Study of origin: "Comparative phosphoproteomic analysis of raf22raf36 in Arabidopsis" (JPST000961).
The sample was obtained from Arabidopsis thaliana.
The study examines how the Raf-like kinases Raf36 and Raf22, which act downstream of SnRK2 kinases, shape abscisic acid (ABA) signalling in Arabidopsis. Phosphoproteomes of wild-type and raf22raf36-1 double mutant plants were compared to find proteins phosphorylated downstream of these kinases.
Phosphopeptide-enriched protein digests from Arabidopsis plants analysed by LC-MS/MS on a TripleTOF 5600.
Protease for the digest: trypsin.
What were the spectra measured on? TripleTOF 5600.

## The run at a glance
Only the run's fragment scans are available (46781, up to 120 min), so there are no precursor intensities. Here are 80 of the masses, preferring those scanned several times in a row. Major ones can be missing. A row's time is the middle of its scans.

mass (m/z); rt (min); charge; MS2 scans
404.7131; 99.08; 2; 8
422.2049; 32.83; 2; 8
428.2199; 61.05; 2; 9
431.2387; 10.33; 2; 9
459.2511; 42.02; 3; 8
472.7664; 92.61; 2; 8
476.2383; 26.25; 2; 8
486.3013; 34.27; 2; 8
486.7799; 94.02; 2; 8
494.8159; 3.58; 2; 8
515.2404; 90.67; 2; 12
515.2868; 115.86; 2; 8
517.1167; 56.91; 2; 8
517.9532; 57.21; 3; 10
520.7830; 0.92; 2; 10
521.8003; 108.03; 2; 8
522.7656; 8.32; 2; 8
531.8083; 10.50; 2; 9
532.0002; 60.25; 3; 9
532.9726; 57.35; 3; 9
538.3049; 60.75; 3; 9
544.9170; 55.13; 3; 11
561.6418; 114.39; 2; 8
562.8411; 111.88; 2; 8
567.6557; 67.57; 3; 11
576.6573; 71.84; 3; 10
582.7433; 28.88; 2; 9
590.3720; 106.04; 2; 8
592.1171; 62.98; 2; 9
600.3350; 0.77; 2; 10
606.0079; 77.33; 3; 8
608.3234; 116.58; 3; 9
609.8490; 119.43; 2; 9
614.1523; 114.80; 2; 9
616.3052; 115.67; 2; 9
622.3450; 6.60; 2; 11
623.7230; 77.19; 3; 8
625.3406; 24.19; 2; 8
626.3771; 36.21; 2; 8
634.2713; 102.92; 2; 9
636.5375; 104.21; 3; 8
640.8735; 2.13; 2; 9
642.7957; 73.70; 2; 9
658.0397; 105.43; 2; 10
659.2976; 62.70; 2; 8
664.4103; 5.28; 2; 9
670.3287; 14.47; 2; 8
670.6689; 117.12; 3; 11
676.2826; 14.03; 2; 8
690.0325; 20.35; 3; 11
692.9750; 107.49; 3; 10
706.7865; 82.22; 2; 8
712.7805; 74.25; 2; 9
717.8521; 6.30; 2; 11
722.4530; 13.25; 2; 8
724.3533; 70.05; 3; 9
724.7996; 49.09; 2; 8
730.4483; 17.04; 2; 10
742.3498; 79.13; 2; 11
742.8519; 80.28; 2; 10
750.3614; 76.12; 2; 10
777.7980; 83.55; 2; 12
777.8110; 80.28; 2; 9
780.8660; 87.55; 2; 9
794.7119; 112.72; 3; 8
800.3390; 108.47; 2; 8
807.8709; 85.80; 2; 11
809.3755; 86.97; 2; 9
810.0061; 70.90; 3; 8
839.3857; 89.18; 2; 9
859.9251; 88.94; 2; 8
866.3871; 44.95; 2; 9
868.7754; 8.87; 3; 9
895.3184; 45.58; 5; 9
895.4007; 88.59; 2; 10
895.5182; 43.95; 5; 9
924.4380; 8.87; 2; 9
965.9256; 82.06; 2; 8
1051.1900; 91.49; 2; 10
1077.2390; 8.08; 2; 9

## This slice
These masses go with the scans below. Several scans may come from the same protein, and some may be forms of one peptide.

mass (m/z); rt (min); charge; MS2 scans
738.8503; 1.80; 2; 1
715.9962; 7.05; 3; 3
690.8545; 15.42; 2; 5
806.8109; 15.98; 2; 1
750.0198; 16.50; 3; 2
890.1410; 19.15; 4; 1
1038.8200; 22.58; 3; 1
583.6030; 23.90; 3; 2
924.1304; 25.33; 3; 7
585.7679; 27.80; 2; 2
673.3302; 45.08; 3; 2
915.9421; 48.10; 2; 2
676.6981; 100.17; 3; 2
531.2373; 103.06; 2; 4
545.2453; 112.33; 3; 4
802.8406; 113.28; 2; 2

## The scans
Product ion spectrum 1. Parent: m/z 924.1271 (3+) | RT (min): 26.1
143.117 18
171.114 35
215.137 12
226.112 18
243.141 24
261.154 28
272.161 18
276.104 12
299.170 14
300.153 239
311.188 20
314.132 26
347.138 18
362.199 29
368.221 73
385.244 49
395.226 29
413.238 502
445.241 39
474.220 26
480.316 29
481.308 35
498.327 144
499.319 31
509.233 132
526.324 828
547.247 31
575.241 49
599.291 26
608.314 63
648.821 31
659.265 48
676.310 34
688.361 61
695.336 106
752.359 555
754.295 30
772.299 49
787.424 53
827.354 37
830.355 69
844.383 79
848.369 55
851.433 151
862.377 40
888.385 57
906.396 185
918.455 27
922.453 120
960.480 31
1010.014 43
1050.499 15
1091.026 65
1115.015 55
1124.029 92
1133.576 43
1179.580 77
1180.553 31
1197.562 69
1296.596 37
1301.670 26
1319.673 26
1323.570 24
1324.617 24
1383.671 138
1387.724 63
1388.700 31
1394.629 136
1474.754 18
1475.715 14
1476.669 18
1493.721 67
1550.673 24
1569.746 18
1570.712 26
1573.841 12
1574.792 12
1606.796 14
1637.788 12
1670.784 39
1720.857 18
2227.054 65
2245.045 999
Peptide: GLELIPSENFTSVSVM(+15.99)QAVGSVM(+15.99)TNK (prob. 99%)
What each peak is: y21+ 2245.045, b5+ 526.324, y7+ 752.359, b4+ 413.238, b3+ 300.153, y8+ 851.433, a5+ 498.327, y13+ 1383.671, y4+ 509.233, y9+ 922.453, y6+ 695.336, y22++ 1179.580, y11+ 1197.562, y21-H2O+ 2227.054, b13+ 1387.724, y5+ 608.314, y7-CH4SO+ 688.361, a4+ 385.244, y4-CH4SO+ 445.241, y16+ 1670.784, b2+ 171.114, y12++ 648.821, y11-NH3+ 1180.553, y3+ 362.199, b4-H2O+ 395.226, y2+ 261.154, p-NH3+++ 918.455, y11++ 599.291, y15+ 1569.746, a2+ 143.117, a3+ 272.161, internal-M(+15.99)QA 347.138, b14+ 1474.754, b16+ 1720.857, internal-QAV 299.170, b15+ 1573.841

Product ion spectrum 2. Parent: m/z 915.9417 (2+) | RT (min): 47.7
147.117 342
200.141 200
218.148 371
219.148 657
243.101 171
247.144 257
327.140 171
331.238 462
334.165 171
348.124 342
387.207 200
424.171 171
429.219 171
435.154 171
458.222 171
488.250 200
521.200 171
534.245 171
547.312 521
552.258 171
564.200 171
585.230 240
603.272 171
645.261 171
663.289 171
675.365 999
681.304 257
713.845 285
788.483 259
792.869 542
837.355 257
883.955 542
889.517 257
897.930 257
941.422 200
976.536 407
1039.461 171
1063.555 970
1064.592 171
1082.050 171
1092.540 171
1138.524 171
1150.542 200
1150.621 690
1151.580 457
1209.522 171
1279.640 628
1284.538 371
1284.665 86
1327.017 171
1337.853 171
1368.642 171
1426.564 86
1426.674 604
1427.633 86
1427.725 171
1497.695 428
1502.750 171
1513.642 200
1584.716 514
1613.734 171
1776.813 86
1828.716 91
Peptide: FVSAM(+15.99)ESSSTIQSEIAK (prob. 99%)
What each peak is: y6+ 675.365, y10+ 1063.555, a2+ 219.148, y12+ 1279.640, y13+ 1426.674, y15++ 792.869, y5+ 547.312, y15+ 1584.716, y3+ 331.238, y14+ 1497.695, y9+ 976.536, y2+ 218.148, internal-AM(+15.99)E 348.124, y13++ 713.845, b6+ 681.304, b2+ 247.144, b8-H2O+ 837.355, y2-H2O+ 200.141, b4-H2O+ 387.207, b5-CH4SO+ 488.250, internal-SAM(+15.99)E 435.154, internal-IQSE 458.222, b5-H2O+ 534.245, b5+ 552.258, b6-H2O+ 663.289, b11-H2O+ 1138.524, b15+ 1613.734

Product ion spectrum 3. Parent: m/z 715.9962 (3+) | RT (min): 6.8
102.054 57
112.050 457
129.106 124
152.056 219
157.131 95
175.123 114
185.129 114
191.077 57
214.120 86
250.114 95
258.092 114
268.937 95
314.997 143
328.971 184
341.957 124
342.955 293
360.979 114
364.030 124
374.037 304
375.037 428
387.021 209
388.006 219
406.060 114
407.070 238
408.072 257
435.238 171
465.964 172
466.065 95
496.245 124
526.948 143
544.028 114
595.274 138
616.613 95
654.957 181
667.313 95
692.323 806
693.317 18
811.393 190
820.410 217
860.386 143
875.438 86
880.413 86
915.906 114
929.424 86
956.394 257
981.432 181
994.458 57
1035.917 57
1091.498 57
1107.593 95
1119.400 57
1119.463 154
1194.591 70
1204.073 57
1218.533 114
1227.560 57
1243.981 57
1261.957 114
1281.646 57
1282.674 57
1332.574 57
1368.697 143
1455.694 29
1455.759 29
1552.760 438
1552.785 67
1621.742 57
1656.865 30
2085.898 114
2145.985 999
Peptide: ALNQS(+79.97)PSSSSSSLKPC(+57.02)PYR (prob. 90%); or ALNQSPS(+79.97)SSSSSLKPC(+57.02)PYR (prob. 5%)
What each peak is (best match): p+ 2145.985, y5+ 692.323, y14+ 1552.760, y6+ 820.410, y15-H3PO4++ 811.393, y17++ 981.432, y3+ 435.238, y15++ 860.386, y4+ 595.274, b5-H3PO4+ 496.245, y1+ 175.123, b2+ 185.129, y16-NH3++ 915.906, a2+ 157.131, y16+++ 616.613, y16-H3PO4++ 875.438, y10+ 1194.591, y11+ 1281.646, y15-H3PO4+ 1621.742, y13+ 1455.694

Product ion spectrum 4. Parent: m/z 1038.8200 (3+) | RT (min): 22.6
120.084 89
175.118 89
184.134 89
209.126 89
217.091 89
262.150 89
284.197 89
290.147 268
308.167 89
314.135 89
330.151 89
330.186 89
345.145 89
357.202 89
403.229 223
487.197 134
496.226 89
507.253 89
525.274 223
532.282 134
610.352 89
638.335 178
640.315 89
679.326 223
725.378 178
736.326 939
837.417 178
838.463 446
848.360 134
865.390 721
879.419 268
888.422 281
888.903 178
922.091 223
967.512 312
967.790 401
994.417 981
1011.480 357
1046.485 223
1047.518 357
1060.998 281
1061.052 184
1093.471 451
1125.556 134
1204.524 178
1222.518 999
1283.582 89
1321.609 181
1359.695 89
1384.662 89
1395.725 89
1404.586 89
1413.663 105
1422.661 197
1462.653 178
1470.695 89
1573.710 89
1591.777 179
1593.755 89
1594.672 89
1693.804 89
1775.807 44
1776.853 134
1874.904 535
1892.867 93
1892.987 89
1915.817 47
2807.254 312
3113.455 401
Peptide: VGPDGVLSIESSSSFETTVEVEEGM(+15.99)EIDR (prob. 99%)
What each peak is: y10+ 1222.518, y8+ 994.417, y6+ 736.326, b19-H2O+ 1874.904, y9+ 1093.471, b9+ 838.463, b10+ 967.512, b27-H2O+ 2807.254, y2+ 290.147, b6+ 525.274, y3+ 403.229, y12+ 1422.661, y11+ 1321.609, b16+ 1591.777, b8+ 725.378, y10-H2O+ 1204.524, y4+ 532.282, y7-NH3+ 848.360, imm. F 120.084, y1+ 175.118, b6-H2O+ 507.253, y27-H2O++ 1470.695, b16-H2O+ 1573.710, b18-H2O+ 1775.807

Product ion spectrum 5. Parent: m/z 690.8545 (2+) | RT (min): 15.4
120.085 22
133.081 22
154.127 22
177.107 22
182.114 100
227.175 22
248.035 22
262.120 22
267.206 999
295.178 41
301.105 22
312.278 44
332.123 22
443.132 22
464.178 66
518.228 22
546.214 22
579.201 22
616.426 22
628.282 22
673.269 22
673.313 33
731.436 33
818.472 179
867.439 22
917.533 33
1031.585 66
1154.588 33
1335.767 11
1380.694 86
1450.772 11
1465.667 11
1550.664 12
Peptide: DSFNVSDLTAALK (prob. 90%)
What each peak is: y8+ 818.472, b4+ 464.178, y10+ 1031.585, y7+ 731.436, y9+ 917.533, b3-H2O+ 332.123, b5-NH3+ 546.214

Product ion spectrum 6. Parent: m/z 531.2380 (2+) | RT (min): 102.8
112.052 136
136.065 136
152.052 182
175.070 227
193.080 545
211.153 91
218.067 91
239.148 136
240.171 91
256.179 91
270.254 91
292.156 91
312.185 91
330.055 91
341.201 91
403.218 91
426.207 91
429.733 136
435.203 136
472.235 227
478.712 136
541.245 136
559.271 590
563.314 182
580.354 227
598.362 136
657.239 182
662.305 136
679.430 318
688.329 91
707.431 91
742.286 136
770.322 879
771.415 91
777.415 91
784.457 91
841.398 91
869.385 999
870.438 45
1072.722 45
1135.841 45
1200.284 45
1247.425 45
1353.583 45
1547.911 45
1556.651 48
Peptide: RVM(+15.99)S(+79.97)SLVSS (prob. 70%); or RVM(+15.99)SS(+79.97)LVSS (prob. 25%)
What each peak is (best match): b7+ 869.385, b6+ 770.322, b5-H3PO4+ 559.271, y2+ 193.080, y2-H2O+ 175.070, b4-H3PO4+ 472.235, b5+ 657.239, b2-NH3+ 239.148, b8-H3PO4++ 429.733, b7++ 435.203, b8++ 478.712, b2+ 256.179, y3+ 292.156, b3+ 403.218, b7-H3PO4+ 771.415, a7+ 841.398

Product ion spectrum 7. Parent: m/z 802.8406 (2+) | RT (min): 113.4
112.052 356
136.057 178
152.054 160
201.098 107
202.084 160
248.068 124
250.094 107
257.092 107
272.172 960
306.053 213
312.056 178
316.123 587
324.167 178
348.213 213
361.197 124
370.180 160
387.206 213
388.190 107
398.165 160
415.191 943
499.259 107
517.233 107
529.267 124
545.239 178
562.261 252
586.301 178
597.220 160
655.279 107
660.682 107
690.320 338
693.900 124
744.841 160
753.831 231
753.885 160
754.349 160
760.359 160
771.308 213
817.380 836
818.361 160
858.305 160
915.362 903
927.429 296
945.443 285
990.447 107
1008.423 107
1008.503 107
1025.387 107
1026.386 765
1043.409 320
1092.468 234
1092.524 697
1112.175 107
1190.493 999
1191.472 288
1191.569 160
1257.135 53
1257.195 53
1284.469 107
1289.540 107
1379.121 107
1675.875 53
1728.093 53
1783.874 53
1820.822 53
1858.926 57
Peptide: SNNVFQGSSSSAS(+79.97)PR (prob. 90%); or SNNVFQGSSSS(+79.97)ASPR (prob. 5%)
What each peak is (best match): y11+ 1190.493, y2+ 272.172, b4+ 415.191, y9+ 915.362, y9-H3PO4+ 817.380, y10-NH3+ 1026.386, y11-H3PO4+ 1092.524, b3+ 316.123, b6+ 690.320, y10+ 1043.409, y10-H3PO4+ 945.443, b5+ 562.261, y7+ 771.308, b5-NH3+ 545.239, y6-H3PO4+ 586.301, y12-H3PO4+ 1191.569, b2+ 202.084, b4-NH3+ 398.165, y8-H3PO4+ 760.359, y5-H3PO4+ 499.259, b10-H2O+ 990.447, b10+ 1008.423, y10-H2O+ 1025.387, y12+ 1289.540

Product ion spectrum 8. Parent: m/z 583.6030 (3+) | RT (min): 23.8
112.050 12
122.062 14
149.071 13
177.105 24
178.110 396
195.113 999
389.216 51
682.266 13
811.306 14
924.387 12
Peptide: DDNGKPVVLEC(+305.07)VR (prob. 40%)
What each peak is: y4+ 811.306, y3+ 682.266, y5+ 924.387

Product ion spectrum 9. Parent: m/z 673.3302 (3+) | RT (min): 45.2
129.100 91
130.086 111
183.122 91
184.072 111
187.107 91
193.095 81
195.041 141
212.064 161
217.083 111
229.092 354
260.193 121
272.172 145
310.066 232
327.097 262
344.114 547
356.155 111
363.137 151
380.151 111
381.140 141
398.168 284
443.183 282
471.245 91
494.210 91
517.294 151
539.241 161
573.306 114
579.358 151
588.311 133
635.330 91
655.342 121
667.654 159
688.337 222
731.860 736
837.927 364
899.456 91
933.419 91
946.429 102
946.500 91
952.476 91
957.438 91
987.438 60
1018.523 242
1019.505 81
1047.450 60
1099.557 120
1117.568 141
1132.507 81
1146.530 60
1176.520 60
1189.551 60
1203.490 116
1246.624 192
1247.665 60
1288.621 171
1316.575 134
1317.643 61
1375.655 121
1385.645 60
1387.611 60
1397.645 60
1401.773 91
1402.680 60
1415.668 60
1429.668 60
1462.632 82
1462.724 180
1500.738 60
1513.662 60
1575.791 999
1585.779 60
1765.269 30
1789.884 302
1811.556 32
Peptide: NNDVISEEVTERDEGALK (prob. 99%)
What each peak is: y14+ 1575.791, y13++ 731.860, b3+ 344.114, y15++ 837.927, b2+ 229.092, y16+ 1789.884, b4+ 443.183, b3-NH3+ 327.097, y9+ 1018.523, y12++ 688.337, y11+ 1246.624, y13+ 1462.724, b2-NH3+ 212.064, b5-NH3+ 539.241, p-NH3+++ 667.654, y5+ 517.294, y10+ 1117.568, y2+ 260.193, y12+ 1375.655, y10-H2O+ 1099.557, y1-NH3+ 130.086, internal-SE 217.083, y1-H2O+ 129.100, y8-H2O+ 899.456, y17++ 952.476

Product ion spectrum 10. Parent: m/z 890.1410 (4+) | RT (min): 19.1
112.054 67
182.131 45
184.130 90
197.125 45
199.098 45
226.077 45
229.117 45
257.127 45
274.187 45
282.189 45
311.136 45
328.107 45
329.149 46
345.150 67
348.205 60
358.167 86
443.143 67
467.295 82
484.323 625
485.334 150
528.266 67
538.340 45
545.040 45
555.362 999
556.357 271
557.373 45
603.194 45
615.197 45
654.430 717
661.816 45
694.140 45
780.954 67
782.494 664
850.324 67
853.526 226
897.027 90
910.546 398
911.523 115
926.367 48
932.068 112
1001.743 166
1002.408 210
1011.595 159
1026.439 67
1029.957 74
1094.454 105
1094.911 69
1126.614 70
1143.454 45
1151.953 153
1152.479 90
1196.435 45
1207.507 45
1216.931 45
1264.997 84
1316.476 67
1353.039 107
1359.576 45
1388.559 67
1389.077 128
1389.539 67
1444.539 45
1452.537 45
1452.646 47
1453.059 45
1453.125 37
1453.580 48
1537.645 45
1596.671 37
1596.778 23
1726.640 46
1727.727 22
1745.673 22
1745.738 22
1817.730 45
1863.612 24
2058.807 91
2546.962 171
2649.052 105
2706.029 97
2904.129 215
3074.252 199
Peptide: (+42.01)-ATNEPEHEHRDEEEAGANEDEDTGAQVAPIVR (prob. 90%)
What each peak is: y5+ 555.362, y6+ 654.430, y7+ 782.494, y4+ 484.323, y9+ 910.546, y8+ 853.526, b26+ 2904.129, b28+ 3074.252, b22+ 2546.962, b27+++ 1001.743, y10+ 1011.595, b20++ 1151.953, b24++ 1353.039, b19++ 1094.454, b18+ 2058.807, b22-H2O++ 1264.997, y4-NH3+ 467.295, y11+ 1126.614, b25++ 1388.559, b3+ 329.149, b28++ 1537.645, y2+ 274.187, b3-H2O+ 311.136, y5-NH3+ 538.340, b20-NH3++ 1143.454, y15-NH3+ 1596.778, b14+ 1745.673

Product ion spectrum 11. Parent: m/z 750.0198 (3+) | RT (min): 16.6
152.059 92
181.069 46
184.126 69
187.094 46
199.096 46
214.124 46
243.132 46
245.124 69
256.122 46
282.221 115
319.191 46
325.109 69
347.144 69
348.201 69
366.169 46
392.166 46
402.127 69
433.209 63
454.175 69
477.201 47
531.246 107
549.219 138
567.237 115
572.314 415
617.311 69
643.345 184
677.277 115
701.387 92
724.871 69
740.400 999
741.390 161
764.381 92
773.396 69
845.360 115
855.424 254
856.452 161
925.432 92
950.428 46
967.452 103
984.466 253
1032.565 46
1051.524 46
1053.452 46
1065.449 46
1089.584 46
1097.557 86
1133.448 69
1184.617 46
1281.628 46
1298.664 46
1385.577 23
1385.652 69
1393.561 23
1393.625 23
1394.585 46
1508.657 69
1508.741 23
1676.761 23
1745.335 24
Peptide: GRS(+79.97)PAQSVSGGSLEDPAPVNSR (prob. 90%)
What each peak is: y7+ 740.400, y5+ 572.314, y8+ 855.424, y9+ 984.466, y6+ 643.345, b5+ 549.219, b12-H2O++ 567.237, b6+ 677.277, b8-H2O+ 845.360, y9-NH3+ 967.452, y10+ 1097.557, b15+ 1508.657, y2-NH3+ 245.124, y14+ 1385.652, internal-LE 243.132, y13-NH3+ 1281.628, b14+ 1393.625, b17+ 1676.761

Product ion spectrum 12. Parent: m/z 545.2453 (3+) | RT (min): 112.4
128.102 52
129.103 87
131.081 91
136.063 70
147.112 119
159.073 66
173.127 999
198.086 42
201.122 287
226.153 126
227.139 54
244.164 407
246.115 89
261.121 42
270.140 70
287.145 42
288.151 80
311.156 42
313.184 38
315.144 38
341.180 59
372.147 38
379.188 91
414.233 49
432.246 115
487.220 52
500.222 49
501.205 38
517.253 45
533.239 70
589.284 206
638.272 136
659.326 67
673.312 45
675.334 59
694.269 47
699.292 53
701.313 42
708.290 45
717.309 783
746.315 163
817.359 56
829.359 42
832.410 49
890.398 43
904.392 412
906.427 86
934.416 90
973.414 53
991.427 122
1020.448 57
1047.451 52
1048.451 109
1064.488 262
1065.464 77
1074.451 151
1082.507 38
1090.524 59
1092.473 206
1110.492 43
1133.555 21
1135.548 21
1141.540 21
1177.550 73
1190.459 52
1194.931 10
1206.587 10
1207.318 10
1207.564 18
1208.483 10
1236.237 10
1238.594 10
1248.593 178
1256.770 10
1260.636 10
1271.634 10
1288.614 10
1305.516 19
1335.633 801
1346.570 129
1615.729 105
Peptide: SLSASGS(+79.97)FRNDSTPK (prob. 60%); or SLSASGSFRNDST(+79.97)PK (prob. 25%); or SLSASGSFRNDS(+79.97)TPK (prob. 10%)
What each peak is (best match): a2+ 173.127, y13-H3PO4+ 1335.633, y13++ 717.309, y2+ 244.164, b2+ 201.122, y11-H3PO4++ 589.284, y12-H3PO4+ 1248.593, y11++ 638.272, y12+ 1346.570, y2-H2O+ 226.153, y1+ 147.112, y4+ 432.246, y1-H2O+ 129.103, b3+ 288.151, y11-H3PO4+ 1177.550, b3-H2O+ 270.140, b4-H2O+ 341.180, y10-H3PO4+ 1090.524, p++ 817.359, y2-NH3+ 227.139, b9+ 973.414, b9++ 487.220, y4-H2O+ 414.233, y9-H3PO4++ 517.253, y13-H2O++ 708.290

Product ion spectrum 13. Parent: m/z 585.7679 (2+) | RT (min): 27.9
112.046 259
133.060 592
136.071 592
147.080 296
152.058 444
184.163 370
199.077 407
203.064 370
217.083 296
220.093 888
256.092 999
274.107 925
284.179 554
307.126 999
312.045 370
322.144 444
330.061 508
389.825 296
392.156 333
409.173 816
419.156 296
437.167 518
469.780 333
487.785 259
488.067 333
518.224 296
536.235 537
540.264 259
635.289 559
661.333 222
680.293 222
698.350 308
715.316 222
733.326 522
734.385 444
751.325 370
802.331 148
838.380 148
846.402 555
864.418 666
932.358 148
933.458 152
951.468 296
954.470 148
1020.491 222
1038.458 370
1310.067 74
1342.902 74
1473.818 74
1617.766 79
Peptide: DTGYVGSALSSN (prob. 99%)
What each peak is: b3-H2O+ 256.092, y3+ 307.126, b3+ 274.107, y2+ 220.093, a4+ 409.173, b9+ 864.418, y1+ 133.060, y7+ 635.289, b9-H2O+ 846.402, b5+ 536.235, b8-H2O+ 733.326, b4+ 437.167, y2-NH3+ 203.064, b8+ 751.325, b11+ 1038.458, b2+ 217.083, b4-H2O+ 419.156, b5-H2O+ 518.224, b7+ 680.293, y10+ 954.470

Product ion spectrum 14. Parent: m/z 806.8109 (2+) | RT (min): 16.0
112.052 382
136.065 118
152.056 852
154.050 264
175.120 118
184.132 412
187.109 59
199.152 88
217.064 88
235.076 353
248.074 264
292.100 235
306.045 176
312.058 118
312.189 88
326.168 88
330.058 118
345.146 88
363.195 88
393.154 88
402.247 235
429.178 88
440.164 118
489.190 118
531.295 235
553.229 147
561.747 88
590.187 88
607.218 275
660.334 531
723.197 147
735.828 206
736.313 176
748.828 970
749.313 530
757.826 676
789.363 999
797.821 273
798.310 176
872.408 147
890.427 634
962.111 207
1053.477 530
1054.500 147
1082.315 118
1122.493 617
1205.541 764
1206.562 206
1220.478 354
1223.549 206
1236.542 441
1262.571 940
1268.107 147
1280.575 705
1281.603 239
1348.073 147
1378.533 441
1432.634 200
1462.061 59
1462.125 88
Peptide: SM(+15.99)GTS(+79.97)YTEEELNR (prob. 90%); or SM(+15.99)GT(+79.97)SYTEEELNR (prob. 5%)
What each peak is (best match): y6+ 789.363, y11-H3PO4+ 1280.575, p-H3PO4++ 757.826, y7+ 890.427, y9-H3PO4+ 1122.493, y5+ 660.334, y8+ 1053.477, y11+ 1378.533, y9+ 1220.478, b2+ 235.076, p-H2O++ 797.821, b3+ 292.100, y3+ 402.247, y4+ 531.295, y10-H3PO4+ 1223.549, p-NH3++ 798.310, b6+ 723.197, y7-H2O+ 872.408, y1+ 175.120, b2-H2O+ 217.064, y9-H3PO4++ 561.747

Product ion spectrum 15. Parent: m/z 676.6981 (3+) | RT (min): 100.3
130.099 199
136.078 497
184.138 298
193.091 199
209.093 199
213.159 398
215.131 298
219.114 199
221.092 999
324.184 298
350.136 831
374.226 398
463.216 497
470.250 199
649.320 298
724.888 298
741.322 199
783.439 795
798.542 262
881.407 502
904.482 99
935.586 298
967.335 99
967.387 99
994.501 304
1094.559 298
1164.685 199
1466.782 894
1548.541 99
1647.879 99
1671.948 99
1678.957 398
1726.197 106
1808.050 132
Peptide: GYELVSGGTDNHLVLVNLK (prob. 90%)
What each peak is: b2+ 221.092, y14+ 1466.782, b3+ 350.136, y15++ 783.439, b4+ 463.216, imm. Y 136.078, internal-LV 213.159, y16+ 1678.957, b6+ 649.320, y14-H2O++ 724.888, y8+ 935.586, y7+ 798.542, y10+ 1164.685, y17++ 904.482

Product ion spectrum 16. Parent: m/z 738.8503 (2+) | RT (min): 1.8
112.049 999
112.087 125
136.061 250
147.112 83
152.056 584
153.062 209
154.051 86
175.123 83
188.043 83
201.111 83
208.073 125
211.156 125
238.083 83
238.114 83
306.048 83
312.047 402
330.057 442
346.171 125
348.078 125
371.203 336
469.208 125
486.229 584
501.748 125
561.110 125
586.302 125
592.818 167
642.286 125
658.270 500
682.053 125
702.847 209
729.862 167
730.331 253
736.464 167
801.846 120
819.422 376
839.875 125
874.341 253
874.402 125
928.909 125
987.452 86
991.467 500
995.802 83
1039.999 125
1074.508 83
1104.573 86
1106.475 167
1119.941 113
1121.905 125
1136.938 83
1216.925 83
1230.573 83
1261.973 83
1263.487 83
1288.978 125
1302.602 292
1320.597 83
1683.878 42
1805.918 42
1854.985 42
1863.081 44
Peptide: RVDDGDSEISLDR (prob. 99%)
What each peak is: b4+ 486.229, b6+ 658.270, y9+ 991.467, y7+ 819.422, b3+ 371.203, b12+ 1302.602, b8+ 874.341, p-NH3++ 730.331, y10+ 1106.475, imm. R-NH3 112.087, b4-NH3+ 469.208, b9+ 987.452, y12+ 1320.597

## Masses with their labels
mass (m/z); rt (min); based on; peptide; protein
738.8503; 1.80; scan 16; RVDDGDSEISLDR; ENODL2
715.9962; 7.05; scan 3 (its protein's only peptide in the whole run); ALNQS(+79.97)PSSSSSSLKPC(+57.02)PYR (site uncertain); hypothetical protein (A0A7G2ETY3) (rests on one peptide)
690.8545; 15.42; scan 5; DSFNVSDLTAALK; NAP1;1
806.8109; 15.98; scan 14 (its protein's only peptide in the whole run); SM(+15.99)GTS(+79.97)YTEEELNR (site uncertain); CML26 (rests on one peptide)
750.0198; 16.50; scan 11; GRS(+79.97)PAQSVSGGSLEDPAPVNSR; Uncharacterized protein (A0A5S9XIU0)
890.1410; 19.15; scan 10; (+42.01)-ATNEPEHEHRDEEEAGANEDEDTGAQVAPIVR; RANBP1A
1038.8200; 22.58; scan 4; VGPDGVLSIESSSSFETTVEVEEGM(+15.99)EIDR; CPN60A1
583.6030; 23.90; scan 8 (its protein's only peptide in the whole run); DDNGKPVVLEC(+305.07)VR (only a guess); ASP1, if the peptide is right (rests on one peptide)
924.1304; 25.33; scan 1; GLELIPSENFTSVSVM(+15.99)QAVGSVM(+15.99)TNK; SHM1
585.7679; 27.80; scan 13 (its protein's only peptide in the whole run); DTGYVGSALSSN; SBP2 (rests on one peptide)
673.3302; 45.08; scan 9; NNDVISEEVTERDEGALK; NAP1;1
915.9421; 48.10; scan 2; FVSAM(+15.99)ESSSTIQSEIAK; SHM1
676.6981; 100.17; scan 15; GYELVSGGTDNHLVLVNLK; SHM1
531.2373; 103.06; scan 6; RVM(+15.99)S(+79.97)SLVSS (site uncertain); Uncharacterized protein (A0A654F3Y5)
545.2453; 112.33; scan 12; SLSASGS(+79.97)FRNDSTPK (site uncertain); FKFBP
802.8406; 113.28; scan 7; SNNVFQGSSSSAS(+79.97)PR (site uncertain); Uncharacterized protein (A0A5S9XIU0)

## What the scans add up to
- Scans 1, 2 and 15: 3 peptides of Serine hydroxymethyltransferase 1, mitochondrial (SHM1, Q9SZJ5). These scans cover residues 76-101, 374-392 and 475-491 of its 517 residues.
- Scans 5 and 9: 2 peptides of Nucleosome assembly protein 1;1 (NAP1;1, Q9SZI2). These scans cover residues 6-18 and 137-154 of its 372 residues.
- Scans 7 and 11: 2 peptides of Uncharacterized protein (C24_LOCUS15019, A0A5S9XIU0). These scans cover residues 566-580 and 630-651 of its 1614 residues.